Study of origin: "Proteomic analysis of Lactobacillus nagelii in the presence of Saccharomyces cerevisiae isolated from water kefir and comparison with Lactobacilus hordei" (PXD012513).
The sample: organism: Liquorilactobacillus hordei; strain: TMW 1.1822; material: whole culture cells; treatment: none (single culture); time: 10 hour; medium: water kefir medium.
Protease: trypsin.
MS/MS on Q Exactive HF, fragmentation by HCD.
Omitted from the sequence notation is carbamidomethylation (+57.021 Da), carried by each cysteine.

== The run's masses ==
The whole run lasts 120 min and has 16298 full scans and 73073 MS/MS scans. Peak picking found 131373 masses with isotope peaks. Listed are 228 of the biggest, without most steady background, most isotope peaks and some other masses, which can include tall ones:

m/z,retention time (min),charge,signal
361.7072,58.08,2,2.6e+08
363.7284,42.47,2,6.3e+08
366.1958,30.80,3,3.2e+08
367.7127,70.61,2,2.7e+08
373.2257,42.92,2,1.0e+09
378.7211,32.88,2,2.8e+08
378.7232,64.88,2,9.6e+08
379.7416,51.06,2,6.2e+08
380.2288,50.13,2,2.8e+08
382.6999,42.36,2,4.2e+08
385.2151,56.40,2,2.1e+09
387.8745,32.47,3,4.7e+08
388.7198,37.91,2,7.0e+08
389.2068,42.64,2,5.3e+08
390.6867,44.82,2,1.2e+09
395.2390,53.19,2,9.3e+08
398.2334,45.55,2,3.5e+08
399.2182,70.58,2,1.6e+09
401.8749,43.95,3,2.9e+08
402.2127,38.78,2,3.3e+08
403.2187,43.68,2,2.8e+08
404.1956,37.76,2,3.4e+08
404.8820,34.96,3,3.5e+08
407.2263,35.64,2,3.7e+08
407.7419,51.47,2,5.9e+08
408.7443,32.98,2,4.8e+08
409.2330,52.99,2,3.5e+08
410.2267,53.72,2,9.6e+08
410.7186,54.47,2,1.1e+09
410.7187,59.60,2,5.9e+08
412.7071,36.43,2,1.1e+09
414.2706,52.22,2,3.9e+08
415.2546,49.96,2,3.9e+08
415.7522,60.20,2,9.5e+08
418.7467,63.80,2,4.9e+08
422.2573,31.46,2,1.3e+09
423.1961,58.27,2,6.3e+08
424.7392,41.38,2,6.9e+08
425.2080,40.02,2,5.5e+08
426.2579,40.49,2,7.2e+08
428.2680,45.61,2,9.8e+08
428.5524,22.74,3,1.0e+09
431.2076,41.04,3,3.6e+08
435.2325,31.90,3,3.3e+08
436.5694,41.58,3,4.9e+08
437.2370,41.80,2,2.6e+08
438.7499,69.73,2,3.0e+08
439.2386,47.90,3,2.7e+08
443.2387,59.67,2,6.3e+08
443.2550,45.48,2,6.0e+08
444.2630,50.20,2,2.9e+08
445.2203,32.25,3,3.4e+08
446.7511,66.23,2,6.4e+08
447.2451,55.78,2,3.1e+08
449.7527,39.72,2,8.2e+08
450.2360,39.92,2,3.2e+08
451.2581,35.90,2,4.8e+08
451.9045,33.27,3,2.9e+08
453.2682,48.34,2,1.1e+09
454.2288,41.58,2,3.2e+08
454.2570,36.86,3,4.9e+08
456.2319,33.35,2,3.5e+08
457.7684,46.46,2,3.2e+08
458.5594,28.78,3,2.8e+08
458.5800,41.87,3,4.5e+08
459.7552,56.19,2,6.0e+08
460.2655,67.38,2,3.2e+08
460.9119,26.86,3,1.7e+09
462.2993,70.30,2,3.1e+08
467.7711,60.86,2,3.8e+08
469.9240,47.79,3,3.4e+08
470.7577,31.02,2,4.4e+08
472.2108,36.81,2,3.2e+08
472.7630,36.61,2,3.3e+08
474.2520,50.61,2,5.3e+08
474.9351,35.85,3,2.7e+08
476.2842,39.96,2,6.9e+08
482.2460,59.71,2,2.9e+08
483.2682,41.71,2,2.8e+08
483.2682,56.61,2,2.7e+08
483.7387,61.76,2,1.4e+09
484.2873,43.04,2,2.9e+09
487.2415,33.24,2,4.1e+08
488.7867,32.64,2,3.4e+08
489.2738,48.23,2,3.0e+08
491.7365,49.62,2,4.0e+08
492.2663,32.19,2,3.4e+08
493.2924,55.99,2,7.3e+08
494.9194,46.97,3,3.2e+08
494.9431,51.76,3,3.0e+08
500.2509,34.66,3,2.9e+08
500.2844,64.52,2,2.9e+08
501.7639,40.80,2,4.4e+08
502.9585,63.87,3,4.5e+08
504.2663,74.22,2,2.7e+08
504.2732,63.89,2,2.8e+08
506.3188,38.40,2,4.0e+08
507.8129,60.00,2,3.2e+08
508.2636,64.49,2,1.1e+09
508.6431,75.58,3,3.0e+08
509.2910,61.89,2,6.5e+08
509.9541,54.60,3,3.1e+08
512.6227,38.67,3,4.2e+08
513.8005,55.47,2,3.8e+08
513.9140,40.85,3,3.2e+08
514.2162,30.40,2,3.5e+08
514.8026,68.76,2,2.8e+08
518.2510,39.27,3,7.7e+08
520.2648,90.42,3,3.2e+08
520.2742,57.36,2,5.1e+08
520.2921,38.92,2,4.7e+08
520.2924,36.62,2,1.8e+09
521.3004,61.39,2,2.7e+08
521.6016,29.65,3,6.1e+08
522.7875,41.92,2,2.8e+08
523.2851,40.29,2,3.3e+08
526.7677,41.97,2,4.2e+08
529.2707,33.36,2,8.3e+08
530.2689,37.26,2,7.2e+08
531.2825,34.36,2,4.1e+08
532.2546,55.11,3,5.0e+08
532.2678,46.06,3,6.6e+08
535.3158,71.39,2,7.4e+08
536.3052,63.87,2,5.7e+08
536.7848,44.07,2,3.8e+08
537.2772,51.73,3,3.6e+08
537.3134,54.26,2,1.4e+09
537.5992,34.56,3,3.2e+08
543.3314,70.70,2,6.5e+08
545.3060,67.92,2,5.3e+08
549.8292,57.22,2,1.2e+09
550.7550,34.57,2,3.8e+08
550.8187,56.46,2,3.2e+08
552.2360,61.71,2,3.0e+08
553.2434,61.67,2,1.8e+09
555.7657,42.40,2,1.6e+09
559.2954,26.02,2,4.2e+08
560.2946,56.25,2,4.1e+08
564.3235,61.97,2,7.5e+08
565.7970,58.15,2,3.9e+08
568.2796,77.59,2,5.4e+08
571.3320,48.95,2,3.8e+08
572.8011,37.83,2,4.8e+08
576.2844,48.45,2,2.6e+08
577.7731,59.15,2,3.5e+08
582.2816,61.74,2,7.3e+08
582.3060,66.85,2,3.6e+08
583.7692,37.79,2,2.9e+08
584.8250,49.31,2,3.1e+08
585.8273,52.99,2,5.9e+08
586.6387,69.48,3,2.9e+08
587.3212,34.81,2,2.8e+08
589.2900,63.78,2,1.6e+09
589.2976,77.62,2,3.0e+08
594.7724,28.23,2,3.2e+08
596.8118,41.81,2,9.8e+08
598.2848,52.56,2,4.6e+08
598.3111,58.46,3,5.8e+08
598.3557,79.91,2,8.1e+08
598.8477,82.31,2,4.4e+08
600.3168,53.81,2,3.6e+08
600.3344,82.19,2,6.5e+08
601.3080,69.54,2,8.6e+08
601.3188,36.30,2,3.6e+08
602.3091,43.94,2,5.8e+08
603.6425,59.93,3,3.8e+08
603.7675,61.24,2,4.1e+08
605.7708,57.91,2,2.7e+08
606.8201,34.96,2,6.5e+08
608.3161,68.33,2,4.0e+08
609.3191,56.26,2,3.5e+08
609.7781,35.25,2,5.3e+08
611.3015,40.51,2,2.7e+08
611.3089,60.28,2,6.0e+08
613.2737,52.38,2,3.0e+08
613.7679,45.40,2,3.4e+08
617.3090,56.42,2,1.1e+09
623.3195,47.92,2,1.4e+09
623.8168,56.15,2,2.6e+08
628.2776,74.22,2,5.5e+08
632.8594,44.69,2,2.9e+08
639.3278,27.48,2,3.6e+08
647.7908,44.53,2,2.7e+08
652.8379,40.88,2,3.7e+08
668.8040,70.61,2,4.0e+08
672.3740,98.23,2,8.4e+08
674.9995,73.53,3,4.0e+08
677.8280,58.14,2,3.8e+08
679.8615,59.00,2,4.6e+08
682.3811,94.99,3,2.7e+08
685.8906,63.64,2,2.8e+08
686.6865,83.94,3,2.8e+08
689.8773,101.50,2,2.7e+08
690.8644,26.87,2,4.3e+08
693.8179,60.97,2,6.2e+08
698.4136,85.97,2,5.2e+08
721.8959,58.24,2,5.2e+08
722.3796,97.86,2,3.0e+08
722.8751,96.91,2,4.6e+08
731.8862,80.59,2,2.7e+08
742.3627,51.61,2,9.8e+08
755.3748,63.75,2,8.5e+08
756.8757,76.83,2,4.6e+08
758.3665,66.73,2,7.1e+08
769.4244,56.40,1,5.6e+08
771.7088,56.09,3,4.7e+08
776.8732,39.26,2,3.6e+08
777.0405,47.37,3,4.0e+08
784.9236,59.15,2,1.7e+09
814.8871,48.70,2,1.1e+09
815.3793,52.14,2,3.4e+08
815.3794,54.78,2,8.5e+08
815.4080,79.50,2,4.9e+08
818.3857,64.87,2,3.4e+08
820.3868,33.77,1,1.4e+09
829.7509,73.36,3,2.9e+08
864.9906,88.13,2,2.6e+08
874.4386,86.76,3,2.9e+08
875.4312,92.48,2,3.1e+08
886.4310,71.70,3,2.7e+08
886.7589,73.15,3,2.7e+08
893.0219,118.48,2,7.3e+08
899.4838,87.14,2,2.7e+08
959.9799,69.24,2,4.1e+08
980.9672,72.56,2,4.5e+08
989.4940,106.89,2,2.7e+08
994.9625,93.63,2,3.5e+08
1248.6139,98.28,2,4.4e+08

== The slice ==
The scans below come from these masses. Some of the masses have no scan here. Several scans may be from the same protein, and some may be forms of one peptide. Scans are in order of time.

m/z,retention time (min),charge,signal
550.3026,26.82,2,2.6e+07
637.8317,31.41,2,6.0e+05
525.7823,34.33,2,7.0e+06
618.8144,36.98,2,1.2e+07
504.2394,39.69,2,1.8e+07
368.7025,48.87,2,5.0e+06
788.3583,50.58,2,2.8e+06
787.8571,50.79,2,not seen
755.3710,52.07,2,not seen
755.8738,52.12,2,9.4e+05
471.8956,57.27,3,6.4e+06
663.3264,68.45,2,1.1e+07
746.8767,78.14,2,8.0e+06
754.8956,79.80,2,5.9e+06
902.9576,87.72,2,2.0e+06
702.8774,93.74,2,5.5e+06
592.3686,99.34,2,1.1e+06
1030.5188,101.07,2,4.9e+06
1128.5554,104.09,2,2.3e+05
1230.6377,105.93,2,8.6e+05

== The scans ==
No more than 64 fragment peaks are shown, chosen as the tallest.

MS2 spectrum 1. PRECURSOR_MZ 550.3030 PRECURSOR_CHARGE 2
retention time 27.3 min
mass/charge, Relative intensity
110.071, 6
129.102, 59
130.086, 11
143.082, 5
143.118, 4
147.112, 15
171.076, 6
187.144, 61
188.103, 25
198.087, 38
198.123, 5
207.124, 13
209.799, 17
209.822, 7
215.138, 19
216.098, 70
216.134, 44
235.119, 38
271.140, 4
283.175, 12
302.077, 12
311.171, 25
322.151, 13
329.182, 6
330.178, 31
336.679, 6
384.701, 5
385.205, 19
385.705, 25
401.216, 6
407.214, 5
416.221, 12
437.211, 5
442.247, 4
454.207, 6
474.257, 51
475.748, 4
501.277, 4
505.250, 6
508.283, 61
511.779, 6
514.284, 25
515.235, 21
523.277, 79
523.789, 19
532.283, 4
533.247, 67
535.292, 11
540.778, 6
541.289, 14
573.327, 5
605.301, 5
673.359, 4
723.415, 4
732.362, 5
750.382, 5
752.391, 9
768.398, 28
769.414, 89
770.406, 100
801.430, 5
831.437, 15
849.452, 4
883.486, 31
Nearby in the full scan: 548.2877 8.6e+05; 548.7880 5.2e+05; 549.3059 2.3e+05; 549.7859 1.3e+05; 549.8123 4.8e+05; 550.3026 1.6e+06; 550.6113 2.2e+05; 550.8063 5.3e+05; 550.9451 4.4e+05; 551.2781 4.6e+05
Peak identities: no assignments
Suggested sequence: none found

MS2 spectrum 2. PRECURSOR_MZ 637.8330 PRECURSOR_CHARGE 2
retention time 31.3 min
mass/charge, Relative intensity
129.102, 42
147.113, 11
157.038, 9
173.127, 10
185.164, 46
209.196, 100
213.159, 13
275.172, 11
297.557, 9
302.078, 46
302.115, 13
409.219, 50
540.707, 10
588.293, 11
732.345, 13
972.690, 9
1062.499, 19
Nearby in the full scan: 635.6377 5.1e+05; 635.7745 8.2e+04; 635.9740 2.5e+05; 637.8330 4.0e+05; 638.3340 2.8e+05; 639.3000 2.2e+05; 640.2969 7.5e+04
Peak identities: 185.164: a2+ | 129.102: y1-H2O+ | 1062.499: y9+ | 732.345: y6+ | 213.159: b2+ | 588.293: y10++ | 147.113: y1+ | 275.172: y2+
Suggested sequence: VLDSKDLNDQK
Est. probability: 95%
Other contenders: none
Source protein: Histidine--tRNA ligase (hisS, A0A3Q8CSX6, Liquorilactobacillus hordei)

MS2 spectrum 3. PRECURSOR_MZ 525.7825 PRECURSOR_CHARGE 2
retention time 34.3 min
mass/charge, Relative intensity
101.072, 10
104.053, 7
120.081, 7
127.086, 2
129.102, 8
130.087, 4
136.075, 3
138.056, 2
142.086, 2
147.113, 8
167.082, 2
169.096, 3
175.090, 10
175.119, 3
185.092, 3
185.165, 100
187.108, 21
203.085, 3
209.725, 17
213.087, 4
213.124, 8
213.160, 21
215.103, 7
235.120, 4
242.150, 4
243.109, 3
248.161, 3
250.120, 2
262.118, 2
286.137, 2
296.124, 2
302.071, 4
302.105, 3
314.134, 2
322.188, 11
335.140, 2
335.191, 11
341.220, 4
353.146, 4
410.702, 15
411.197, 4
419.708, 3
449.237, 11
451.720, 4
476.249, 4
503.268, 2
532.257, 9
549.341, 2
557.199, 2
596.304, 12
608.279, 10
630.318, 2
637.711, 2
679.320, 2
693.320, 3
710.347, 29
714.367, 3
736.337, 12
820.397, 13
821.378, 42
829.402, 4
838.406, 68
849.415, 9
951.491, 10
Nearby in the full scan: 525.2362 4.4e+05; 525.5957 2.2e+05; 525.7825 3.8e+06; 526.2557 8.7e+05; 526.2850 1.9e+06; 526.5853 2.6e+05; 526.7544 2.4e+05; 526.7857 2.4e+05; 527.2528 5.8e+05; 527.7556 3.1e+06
Peak identities: 185.165: a2+ | 838.406: y7+ | 821.378: y7-NH3+ | 710.347: y6+ | 213.160: b2+ | 410.702: y7-H2O++ | 820.397: y7-H2O+ | 596.304: y5+ | 335.191: y3+ | 449.237: y4+ | 951.491: y8+ | 101.072: Imm-Q | 129.102: y1-H2O+ | 147.113: y1+ | 120.081: Imm-F | 411.197: y7-NH3++ | 242.150: int IQ | 341.220: b3+ | 476.249: y8++ | 130.087: y1-NH3+ | 248.161: y2+ | 419.708: y7++ | 243.109: int QN | 693.320: y6-NH3+ | 262.118: int NF
Suggested sequence: VIQNFNSTK
Est. probability: 99%
Other contenders: none
Source protein: Histidine--tRNA ligase (hisS, A0A3Q8CSX6, Liquorilactobacillus hordei)

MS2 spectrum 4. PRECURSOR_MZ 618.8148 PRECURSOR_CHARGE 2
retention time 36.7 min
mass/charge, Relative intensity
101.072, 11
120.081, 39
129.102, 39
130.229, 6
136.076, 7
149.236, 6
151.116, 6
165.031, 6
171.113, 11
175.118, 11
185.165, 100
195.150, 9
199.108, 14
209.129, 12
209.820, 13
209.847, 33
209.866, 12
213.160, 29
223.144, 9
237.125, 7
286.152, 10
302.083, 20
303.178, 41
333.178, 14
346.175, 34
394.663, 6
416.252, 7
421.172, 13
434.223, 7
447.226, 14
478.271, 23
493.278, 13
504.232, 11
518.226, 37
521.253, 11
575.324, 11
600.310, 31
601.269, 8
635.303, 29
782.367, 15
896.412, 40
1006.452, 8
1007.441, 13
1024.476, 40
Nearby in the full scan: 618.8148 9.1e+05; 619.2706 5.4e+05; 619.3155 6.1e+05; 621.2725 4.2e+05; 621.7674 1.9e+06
Against scan 3, this peptide measures about 186.06 Da heavier. Recurring here: that scan's b2+. Moved by the same mass: that scan's y1+ to 333.178 (y3+ here), y2+ to 434.223 (y4+ here), y3+ to 521.253 (y5+ here), y4+ to 635.303 (y6+ here), y5+ to 782.367 (y7+ here).
Peak identities: 185.165: a2+ | 896.412: y8+ | 1024.476: y9+ | 120.081: Imm-F | 213.160: b2+ | 635.303: y6+ | 782.367: y7+ | 333.178: y3+ | 1007.441: y9-NH3+ | 101.072: Imm-Q | 521.253: y5+ | 504.232: y5-NH3+ | 195.150: b2-H2O+ | 1006.452: y9-H2O+ | 434.223: y4+
Suggested sequence: VIQNFNSTKGE
Est. probability: 99%
Other contenders: none
Source protein: Histidine--tRNA ligase (hisS, A0A3Q8CSX6, Liquorilactobacillus hordei)

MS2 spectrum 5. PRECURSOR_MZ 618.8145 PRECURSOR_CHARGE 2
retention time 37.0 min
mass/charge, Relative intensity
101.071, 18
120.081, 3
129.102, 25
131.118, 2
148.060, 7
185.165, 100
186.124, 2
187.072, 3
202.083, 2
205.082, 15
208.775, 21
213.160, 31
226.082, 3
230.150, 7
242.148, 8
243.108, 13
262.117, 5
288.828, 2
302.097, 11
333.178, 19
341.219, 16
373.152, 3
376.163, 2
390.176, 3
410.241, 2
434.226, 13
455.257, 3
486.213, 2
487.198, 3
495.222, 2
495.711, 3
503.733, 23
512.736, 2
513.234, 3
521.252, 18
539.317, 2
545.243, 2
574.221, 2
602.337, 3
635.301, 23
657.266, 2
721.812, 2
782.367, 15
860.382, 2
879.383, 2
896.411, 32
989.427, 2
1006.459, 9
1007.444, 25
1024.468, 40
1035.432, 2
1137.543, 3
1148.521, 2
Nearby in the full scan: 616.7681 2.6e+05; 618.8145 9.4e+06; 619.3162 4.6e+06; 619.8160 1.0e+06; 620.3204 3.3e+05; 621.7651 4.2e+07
The same precursor as scan 4 and at about the same time. Recurring here: that scan's b2+, y3+, y4+, y5+, y6+, y7+, y8+ and y9+.
Peak identities: 185.165: a2+ | 1024.468: y9+ | 896.411: y8+ | 213.160: b2+ | 1007.444: y9-NH3+ | 503.733: y9-H2O++ | 635.301: y6+ | 333.178: y3+ | 521.252: y5+ | 101.071: Imm-Q | 341.219: b3+ | 205.082: y2+ | 782.367: y7+ | 434.226: y4+ | 243.108: int QN | 1006.459: y9-H2O+ | 242.148: int IQ | 230.150: int TK | 148.060: y1+ | 262.117: int NF | 1137.543: y10+ | 390.176: int QNF | 187.072: y2-H2O+ | 120.081: Imm-F | 602.337: b5+ | 513.234: y9++ isotope | 455.257: b4+ | 879.383: y8-NH3+ | 512.736: y9++ | 186.124: int KG | 376.163: int NFN | 202.083: int NS
Suggested sequence: VIQNFNSTKGE
Est. probability: 99%
Other contenders: none
Source protein: Histidine--tRNA ligase (hisS, A0A3Q8CSX6, Liquorilactobacillus hordei)

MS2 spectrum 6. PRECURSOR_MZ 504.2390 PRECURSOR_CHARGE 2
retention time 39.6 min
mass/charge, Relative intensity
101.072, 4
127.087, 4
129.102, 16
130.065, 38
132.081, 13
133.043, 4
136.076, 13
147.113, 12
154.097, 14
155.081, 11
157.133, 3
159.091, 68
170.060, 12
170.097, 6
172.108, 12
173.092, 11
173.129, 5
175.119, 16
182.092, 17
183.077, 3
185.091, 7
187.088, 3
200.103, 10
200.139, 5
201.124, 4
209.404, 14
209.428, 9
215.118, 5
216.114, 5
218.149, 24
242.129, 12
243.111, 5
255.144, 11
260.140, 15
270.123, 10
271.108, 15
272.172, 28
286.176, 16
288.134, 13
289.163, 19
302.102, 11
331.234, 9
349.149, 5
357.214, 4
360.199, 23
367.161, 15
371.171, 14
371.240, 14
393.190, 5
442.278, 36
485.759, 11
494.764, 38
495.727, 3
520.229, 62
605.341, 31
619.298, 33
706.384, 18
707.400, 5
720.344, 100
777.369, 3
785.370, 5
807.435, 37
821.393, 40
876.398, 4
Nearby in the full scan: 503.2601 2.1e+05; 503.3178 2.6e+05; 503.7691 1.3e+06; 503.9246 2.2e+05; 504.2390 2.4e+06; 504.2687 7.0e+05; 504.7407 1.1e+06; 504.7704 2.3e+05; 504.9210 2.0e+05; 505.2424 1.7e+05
Peak identities: 720.344: y7+ | 159.091: Imm-W | 520.229: y5+ | 821.393: y8+ | 619.298: y6+ | 360.199: y4+ | 289.163: y3+ | 175.119: y1+ | 260.140: a2+ | 371.171: b3-H2O+ | 288.134: b2+ | 270.123: b2-H2O+ | 173.129: int TV-CO | 133.043: Imm-C(cam) | 201.124: int TV | 495.727: prec-NH3++
Suggested sequence: WTTVCAGGR
Est. probability: 99%
Other contenders: none
Source protein: Histidine--tRNA ligase (hisS, A0A3Q8CSX6, Liquorilactobacillus hordei)
Likely co-fragmented peptide: QATTYAVPR/2 at m/z 503.77, with 200.103: b2+ | 272.172: y2+ | 371.240: y3+ | 442.278: y4+ | 605.341: y5+ | 706.384: y6+ | 807.435: y7+

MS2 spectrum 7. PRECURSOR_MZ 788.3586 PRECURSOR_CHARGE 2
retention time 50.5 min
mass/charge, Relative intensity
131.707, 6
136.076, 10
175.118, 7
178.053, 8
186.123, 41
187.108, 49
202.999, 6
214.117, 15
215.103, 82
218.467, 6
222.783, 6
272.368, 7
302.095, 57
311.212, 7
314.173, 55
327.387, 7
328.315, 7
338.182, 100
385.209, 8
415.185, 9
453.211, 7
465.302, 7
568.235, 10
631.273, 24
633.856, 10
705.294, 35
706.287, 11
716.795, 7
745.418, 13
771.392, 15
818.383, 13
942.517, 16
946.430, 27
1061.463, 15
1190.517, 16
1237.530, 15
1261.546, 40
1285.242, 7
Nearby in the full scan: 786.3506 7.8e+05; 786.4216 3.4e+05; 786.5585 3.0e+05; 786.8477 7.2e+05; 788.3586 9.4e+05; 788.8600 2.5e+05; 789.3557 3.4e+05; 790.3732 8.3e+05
Peak identities: 338.182: y2+ | 215.103: b2+ | 314.173: b3+ | 187.108: a2+ | 1261.546: y11+ | 705.294: y5+ | 946.430: y8+ | 631.273: y11++ | 1190.517: y10+ | 1061.463: y9+ | 1237.530: b12+ | 818.383: y6+ | 136.076: Imm-Y | 568.235: y4+ | 385.209: b4+ | 453.211: y3+ | 175.118: y1+
Suggested sequence: DVVAEDGAIHDDYR with an M+1 precursor
Est. probability: 99%
Other contenders: none
Source protein: 6-phospho-beta-glucosidase (BSQ49_04165, A0A3Q8CLN6, Liquorilactobacillus hordei)

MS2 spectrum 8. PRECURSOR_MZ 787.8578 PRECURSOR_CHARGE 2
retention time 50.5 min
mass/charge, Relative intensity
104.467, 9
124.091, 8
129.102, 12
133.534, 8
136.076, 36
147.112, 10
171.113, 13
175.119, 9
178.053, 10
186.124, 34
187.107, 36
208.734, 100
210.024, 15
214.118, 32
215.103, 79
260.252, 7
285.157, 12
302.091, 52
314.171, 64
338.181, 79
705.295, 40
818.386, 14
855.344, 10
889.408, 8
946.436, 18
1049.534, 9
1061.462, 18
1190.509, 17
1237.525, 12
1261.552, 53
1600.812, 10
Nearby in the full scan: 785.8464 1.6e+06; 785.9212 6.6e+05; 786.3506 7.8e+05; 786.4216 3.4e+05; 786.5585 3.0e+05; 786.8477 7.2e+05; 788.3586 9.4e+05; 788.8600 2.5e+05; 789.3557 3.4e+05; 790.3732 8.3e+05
Peak identities: 338.181: y2+ | 215.103: b2+ | 314.171: b3+ | 1261.552: y11+ | 705.295: y5+ | 187.107: a2+ | 136.076: Imm-Y | 1061.462: y9+ | 946.436: y8+ | 1190.509: y10+ | 818.386: y6+ | 171.113: int VA | 1237.525: b12+ | 175.119: y1+ | 889.408: y7+
Suggested sequence: DVVAEDGAIHDDYR
Est. probability: 99%
Other contenders: none
Source protein: 6-phospho-beta-glucosidase (BSQ49_04165, A0A3Q8CLN6, Liquorilactobacillus hordei)

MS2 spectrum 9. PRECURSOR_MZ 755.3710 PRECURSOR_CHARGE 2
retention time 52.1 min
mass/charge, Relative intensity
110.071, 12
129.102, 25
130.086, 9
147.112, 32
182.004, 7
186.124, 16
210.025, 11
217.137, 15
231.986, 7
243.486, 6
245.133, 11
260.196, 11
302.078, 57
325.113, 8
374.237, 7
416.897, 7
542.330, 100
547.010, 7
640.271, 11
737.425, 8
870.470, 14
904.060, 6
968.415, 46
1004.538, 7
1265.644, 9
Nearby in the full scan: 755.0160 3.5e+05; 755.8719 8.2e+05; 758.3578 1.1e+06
Peak identities: 542.330: y5+ | 968.415: b8+ | 147.112: y1+ | 129.102: y1-H2O+ | 217.137: a2+ | 870.470: y8+ | 110.071: Imm-H | 245.133: b2+ | 260.196: y2+ | 640.271: b5+ | 130.086: y1-NH3+ | 374.237: y3+
Suggested sequence: MLEEHNVDPANLK
Est. probability: 99%
Other contenders: none
Source protein: 6-phospho-beta-glucosidase (BSQ49_04165, A0A3Q8CLN6, Liquorilactobacillus hordei)

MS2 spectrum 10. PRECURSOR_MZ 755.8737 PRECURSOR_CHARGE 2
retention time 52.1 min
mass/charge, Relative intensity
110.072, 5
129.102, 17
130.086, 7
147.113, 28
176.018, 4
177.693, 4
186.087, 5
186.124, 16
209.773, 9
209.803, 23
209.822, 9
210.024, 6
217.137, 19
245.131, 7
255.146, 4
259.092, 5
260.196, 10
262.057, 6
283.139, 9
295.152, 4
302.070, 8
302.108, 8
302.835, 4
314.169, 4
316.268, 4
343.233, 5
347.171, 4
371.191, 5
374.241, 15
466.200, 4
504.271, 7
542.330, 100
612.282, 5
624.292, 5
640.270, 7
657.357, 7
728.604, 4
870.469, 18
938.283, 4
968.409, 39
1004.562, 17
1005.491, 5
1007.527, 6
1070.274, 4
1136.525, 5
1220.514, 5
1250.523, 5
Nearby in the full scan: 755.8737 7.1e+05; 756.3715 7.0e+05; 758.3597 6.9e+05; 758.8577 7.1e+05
Peak identities: 542.330: y5+ | 968.409: b8+ | 147.113: y1+ | 217.137: a2+ | 870.469: y8+ | 129.102: y1-H2O+ | 374.241: y3+ | 260.196: y2+ | 283.139: int PAN | 504.271: y9++ | 245.131: b2+ | 657.357: y6+ | 130.086: y1-NH3+ | 640.270: b5+ | 1007.527: y9+ | 259.092: int EE | 186.087: int AN | 612.282: a5+ | 1136.525: b10+ | 624.292: y11-H2O++ | 1250.523: b11+ | 110.072: Imm-H
Suggested sequence: MLEEHNVDPANLK with an M+1 precursor
Est. probability: 99%
Other contenders: none
Source protein: 6-phospho-beta-glucosidase (BSQ49_04165, A0A3Q8CLN6, Liquorilactobacillus hordei)

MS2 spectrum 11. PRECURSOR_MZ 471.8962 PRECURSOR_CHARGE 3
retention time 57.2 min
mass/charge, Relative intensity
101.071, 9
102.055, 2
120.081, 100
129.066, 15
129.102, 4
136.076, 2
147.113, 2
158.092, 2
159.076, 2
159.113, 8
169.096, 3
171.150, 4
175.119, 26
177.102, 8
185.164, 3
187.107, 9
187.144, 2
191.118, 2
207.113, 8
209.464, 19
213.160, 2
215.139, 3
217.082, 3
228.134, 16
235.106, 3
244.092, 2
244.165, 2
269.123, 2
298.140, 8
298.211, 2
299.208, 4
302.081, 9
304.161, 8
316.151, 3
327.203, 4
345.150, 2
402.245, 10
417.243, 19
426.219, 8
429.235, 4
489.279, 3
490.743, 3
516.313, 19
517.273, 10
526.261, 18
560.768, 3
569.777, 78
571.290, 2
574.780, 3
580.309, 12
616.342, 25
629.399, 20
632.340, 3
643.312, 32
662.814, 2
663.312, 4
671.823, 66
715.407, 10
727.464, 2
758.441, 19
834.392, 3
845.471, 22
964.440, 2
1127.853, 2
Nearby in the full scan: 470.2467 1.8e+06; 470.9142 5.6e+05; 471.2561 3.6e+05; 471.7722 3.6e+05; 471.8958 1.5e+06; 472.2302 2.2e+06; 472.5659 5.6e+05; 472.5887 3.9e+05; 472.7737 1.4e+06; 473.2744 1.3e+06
Peak identities: 120.081: Imm-F | 569.777: y9++ | 671.823: y11++ | 643.312: y10++ | 175.119: y1+ | 417.243: y3+ | 526.261: y8++ | 129.066: b2+ | 580.309: y4+ | 101.071: a2+ | 426.219: y6++ | 304.161: y2+ | 207.113: int FS-CO | 663.312: y11-NH3++ | 235.106: int FS | 490.743: y7++ | 560.768: y9-H2O++ | 158.092: y1-NH3+ | 102.055: Imm-E | 136.076: Imm-Y | 159.076: int SA | 662.814: y11-H2O++
Suggested sequence: AGFSAERDYLER
Est. probability: 99%
Other contenders: none
Source protein: Histidine--tRNA ligase (hisS, A0A3Q8CSX6, Liquorilactobacillus hordei)

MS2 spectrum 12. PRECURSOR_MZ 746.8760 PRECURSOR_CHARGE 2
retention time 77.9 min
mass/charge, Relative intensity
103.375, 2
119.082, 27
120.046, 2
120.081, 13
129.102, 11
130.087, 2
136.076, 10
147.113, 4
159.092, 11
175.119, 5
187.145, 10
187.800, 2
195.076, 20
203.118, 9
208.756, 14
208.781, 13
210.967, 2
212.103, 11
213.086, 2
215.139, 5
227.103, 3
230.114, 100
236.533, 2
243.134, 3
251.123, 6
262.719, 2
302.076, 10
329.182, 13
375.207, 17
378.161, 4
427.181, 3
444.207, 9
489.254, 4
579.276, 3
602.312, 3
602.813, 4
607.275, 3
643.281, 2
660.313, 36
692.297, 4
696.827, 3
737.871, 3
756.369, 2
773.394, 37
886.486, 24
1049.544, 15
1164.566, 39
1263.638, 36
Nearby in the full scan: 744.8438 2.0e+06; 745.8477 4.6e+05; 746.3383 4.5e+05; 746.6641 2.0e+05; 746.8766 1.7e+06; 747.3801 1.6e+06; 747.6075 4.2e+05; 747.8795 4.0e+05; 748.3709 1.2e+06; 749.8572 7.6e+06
Peak identities: no assignments
Suggested sequence: unknown

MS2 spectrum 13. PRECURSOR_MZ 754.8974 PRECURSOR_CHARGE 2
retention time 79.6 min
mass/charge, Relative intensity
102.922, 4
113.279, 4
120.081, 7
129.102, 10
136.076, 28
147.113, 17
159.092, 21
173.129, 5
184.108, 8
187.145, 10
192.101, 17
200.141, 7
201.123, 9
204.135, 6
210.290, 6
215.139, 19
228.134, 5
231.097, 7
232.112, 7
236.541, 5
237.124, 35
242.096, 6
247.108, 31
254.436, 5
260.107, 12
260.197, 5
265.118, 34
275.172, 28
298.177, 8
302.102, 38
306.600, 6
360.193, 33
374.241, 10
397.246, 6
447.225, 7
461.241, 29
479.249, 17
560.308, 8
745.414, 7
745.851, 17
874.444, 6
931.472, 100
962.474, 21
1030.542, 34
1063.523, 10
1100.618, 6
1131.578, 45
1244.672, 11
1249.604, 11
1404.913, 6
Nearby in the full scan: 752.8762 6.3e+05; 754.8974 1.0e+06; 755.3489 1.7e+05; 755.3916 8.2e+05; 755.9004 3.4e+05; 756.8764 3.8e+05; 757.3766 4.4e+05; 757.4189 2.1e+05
Peak identities: 931.472: y9+ | 1131.578: y11+ | 237.124: a2+ | 265.118: b2+ | 1030.542: y10+ | 360.193: b3-H2O+ | 247.108: b2-H2O+ | 461.241: b4-H2O+ | 275.172: y3+ | 136.076: Imm-Y | 215.139: int TL | 479.249: b4+ | 147.113: y1+ | 1244.672: y12+ | 187.145: int TL-CO | 129.102: y1-H2O+ | 374.241: y4+ | 201.123: int TV | 560.308: b5-H2O+ | 745.414: y7+ | 204.135: y2+ | 874.444: y8+ | 173.129: int TV-CO | 228.134: int VAG
Suggested sequence: YTLTVGEEELVAGK
Est. probability: 99%
Other contenders: none
Source protein: Histidine--tRNA ligase (hisS, A0A3Q8CSX6, Liquorilactobacillus hordei)

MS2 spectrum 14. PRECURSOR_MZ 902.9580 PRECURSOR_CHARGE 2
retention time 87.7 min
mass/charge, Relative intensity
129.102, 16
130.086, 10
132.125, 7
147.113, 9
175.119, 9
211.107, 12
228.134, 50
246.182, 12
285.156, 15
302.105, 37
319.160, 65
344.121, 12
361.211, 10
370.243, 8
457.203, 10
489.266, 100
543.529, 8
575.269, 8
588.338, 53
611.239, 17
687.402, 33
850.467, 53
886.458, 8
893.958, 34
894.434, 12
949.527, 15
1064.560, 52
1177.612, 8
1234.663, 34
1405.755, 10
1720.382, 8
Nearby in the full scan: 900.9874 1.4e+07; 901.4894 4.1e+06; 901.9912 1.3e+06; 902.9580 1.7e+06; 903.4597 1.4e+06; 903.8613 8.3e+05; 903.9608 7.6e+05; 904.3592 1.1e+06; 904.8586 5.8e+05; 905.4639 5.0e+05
Peak identities: 489.266: y5+ | 319.160: y3+ | 588.338: y6+ | 850.467: y8+ | 1064.560: y10+ | 228.134: b2+ | 1234.663: y12+ | 893.958: prec-H2O++ | 687.402: y7+ | 611.239: b6-NH3+ | 129.102: y1-H2O+ | 949.527: y9+ | 285.156: int NGL | 894.434: prec-NH3++ | 211.107: b2-NH3+ | 344.121: int NND | 457.203: b4+ | 130.086: y1-NH3+ | 147.113: y1+
Suggested sequence: LNNDNGLDVYVVGIGDK
Est. probability: 99%
Other contenders: none
Source protein: Histidine--tRNA ligase (hisS, A0A3Q8CSX6, Liquorilactobacillus hordei)

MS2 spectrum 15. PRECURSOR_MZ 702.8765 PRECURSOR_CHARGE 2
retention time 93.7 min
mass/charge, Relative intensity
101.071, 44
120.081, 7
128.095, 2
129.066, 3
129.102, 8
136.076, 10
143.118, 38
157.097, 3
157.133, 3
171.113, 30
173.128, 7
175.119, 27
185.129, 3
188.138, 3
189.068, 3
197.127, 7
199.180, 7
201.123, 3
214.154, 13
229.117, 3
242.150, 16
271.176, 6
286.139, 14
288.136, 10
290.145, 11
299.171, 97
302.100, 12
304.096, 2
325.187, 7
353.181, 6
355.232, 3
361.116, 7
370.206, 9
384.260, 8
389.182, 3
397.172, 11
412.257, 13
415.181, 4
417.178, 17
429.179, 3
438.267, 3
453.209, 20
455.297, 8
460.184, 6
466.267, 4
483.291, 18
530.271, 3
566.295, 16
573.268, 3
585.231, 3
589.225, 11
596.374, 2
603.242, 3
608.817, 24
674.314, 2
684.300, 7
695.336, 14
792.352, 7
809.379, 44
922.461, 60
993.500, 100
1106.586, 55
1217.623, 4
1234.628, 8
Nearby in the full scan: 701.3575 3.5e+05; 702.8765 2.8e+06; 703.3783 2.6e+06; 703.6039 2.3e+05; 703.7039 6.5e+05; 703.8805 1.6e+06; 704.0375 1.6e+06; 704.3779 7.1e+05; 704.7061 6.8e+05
Peak identities: 993.500: y8+ | 299.171: b3+ | 922.461: y7+ | 1106.586: y9+ | 101.071: Imm-Q | 809.379: y6+ | 143.118: a2+ | 171.113: b2+ | 175.119: y1+ | 608.817: y10-H2O++ | 453.209: y3+ | 483.291: b5+ | 566.295: y4+ | 242.150: int LQ | 695.336: y5+ | 214.154: int LQ-CO | 412.257: b4+ | 290.145: y2+ | 136.076: Imm-Y | 455.297: a5+ | 384.260: a4+ | 792.352: y6-NH3+ | 271.176: a3+ | 466.267: b5-NH3+ | 1217.623: y10-NH3+ | 157.133: int IA-CO | 185.129: int IA | 355.232: int LQI | 596.374: b6+
Suggested sequence: GLQIALNELYDR
Est. probability: 99%
Other contenders: none
Source protein: 6-phospho-beta-glucosidase (BSQ49_04165, A0A3Q8CLN6, Liquorilactobacillus hordei)

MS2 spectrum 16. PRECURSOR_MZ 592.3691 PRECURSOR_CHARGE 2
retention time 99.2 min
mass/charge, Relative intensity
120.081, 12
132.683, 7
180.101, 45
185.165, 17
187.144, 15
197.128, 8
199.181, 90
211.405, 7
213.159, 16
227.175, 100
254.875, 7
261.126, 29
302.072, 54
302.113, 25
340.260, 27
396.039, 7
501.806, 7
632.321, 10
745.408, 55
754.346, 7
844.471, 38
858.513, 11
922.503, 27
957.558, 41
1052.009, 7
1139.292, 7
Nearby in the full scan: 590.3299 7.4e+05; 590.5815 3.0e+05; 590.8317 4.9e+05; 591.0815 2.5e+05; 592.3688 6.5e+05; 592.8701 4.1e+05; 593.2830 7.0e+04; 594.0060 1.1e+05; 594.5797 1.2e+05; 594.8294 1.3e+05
Peak identities: 227.175: b2+ | 199.181: a2+ | 745.408: y7+ | 957.558: y9+ | 844.471: y8+ | 340.260: b3+ | 185.165: int LV-CO | 213.159: int LV | 632.321: y6+
Suggested sequence: LLLVLDAEGIK
Est. probability: 90%
Other contenders: none
Source protein: Histidine--tRNA ligase (hisS, A0A3Q8CSX6, Liquorilactobacillus hordei)

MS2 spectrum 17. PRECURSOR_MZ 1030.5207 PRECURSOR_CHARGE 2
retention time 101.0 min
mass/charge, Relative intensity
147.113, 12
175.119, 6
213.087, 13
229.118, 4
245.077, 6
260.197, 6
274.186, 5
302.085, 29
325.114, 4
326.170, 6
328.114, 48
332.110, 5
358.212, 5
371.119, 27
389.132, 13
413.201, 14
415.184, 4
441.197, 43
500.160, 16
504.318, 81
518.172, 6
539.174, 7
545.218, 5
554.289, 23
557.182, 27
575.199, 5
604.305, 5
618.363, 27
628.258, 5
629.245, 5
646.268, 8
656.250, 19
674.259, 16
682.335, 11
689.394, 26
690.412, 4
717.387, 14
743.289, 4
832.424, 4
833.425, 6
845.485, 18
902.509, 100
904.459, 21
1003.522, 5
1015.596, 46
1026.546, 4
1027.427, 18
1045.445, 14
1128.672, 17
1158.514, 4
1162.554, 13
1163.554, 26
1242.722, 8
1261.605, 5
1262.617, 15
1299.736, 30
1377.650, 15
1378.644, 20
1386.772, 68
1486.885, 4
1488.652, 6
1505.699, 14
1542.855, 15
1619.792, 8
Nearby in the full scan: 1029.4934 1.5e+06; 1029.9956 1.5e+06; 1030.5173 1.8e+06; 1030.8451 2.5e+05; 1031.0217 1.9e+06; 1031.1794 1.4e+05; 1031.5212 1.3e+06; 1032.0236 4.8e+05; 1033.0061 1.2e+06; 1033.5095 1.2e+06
Peak identities: 902.509: y9+ | 504.318: y4+ | 1386.772: y14+ | 1015.596: y10+ | 1299.736: y13+ | 557.182: b6-H2O+ | 618.363: y5+ | 371.119: b4-H2O+ | 689.394: y6+ | 656.250: b7-H2O+ | 1027.427: b11-H2O+ | 845.485: y8+ | 1128.672: y11+ | 674.259: b7+ | 500.160: b5-H2O+ | 1542.855: y16+ | 1045.445: b11+ | 389.132: b4+ | 147.113: y1+ | 646.268: a7+ | 1242.722: y12+ | 518.172: b5+ | 260.197: y2+ | 245.077: int DE | 358.212: int PFL | 332.110: int SDE | 575.199: b6+ | 1158.514: b12+ | 743.289: b8-H2O+
Suggested sequence: EGSDEGVSGNLIGGVANPFLK
Est. probability: 99%
Other contenders: none
Source protein: 6-phospho-beta-glucosidase (BSQ49_04165, A0A3Q8CLN6, Liquorilactobacillus hordei)

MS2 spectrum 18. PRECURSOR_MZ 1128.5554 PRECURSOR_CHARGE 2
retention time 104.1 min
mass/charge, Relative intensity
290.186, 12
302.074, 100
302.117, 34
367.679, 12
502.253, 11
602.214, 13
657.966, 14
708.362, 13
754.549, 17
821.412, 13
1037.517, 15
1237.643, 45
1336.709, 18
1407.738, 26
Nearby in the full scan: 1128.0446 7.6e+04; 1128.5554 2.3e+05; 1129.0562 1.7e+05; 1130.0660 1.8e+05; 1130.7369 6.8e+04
Peak identities: 1237.643: y11+ | 1407.738: y13+ | 1336.709: y12+ | 1037.517: y9+ | 708.362: y6+ | 602.214: b6-H2O+
Suggested sequence: EMSSGQEVAVSLSEIQTNFAK with an M+1 precursor
Est. probability: 90%
Other contenders: none
Source protein: Histidine--tRNA ligase (hisS, A0A3Q8CSX6, Liquorilactobacillus hordei)

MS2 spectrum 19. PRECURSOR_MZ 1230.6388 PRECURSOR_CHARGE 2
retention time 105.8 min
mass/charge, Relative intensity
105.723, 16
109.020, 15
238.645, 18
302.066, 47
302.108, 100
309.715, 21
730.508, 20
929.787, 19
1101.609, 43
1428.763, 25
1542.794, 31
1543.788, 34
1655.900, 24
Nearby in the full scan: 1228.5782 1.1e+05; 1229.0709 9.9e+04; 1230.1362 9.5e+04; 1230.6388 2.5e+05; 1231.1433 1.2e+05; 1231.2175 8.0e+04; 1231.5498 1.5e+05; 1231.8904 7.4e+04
Peak identities: 1101.609: y11+ | 1543.788: y16+ isotope | 1542.794: y16+ | 1428.763: y14+ | 1655.900: y17+
Suggested sequence: YNGLVEQLGGPETPGIGFGLGVER with an M+1 precursor
Est. probability: 55%
Other contenders: YN(+0.98)GLVEQLGGPETPGIGFGLGVER (5%)
Source protein: Histidine--tRNA ligase (hisS, A0A3Q8CSX6, Liquorilactobacillus hordei), if the peptide is right

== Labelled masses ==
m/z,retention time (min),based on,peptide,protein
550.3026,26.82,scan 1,unassigned,-
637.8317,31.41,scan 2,VLDSKDLNDQK,hisS
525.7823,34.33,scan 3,VIQNFNSTK,hisS
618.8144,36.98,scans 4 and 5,VIQNFNSTKGE,hisS
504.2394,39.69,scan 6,WTTVCAGGR,hisS
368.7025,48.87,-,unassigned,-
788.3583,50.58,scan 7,DVVAEDGAIHDDYR with an M+1 precursor,6-phospho-beta-glucosidase (A0A3Q8CLN6)
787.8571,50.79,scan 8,DVVAEDGAIHDDYR,6-phospho-beta-glucosidase (A0A3Q8CLN6)
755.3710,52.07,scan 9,MLEEHNVDPANLK,6-phospho-beta-glucosidase (A0A3Q8CLN6)
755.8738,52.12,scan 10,MLEEHNVDPANLK with an M+1 precursor,6-phospho-beta-glucosidase (A0A3Q8CLN6)
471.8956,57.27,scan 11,AGFSAERDYLER,hisS
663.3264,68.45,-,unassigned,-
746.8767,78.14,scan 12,unassigned,-
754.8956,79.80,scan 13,YTLTVGEEELVAGK,hisS
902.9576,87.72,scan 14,LNNDNGLDVYVVGIGDK,hisS
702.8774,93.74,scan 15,GLQIALNELYDR,6-phospho-beta-glucosidase (A0A3Q8CLN6)
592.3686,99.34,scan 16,LLLVLDAEGIK,hisS
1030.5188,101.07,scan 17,EGSDEGVSGNLIGGVANPFLK,6-phospho-beta-glucosidase (A0A3Q8CLN6)
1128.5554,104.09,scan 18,EMSSGQEVAVSLSEIQTNFAK with an M+1 precursor,hisS
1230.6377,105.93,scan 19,YNGLVEQLGGPETPGIGFGLGVER with an M+1 precursor (uncertain),"hisS, if the peptide is right"

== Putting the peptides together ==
- Scans 2, 3, 4, 5, 6, 11, 13, 14, 16 and 18: 9 peptides of Histidine--tRNA ligase (hisS, A0A3Q8CSX6, Liquorilactobacillus hordei). These scans cover residues 207-217, 282-290, 315-342, 357-368, 384-397 and 402-433 of its 433 residues. Scan 19 may belong here too.
- Scans 7, 8, 9, 10, 15 and 17: 4 peptides of 6-phospho-beta-glucosidase (BSQ49_04165, A0A3Q8CLN6, Liquorilactobacillus hordei). These scans cover residues 287-299, 331-351, 363-374 and 390-403 of its 484 residues.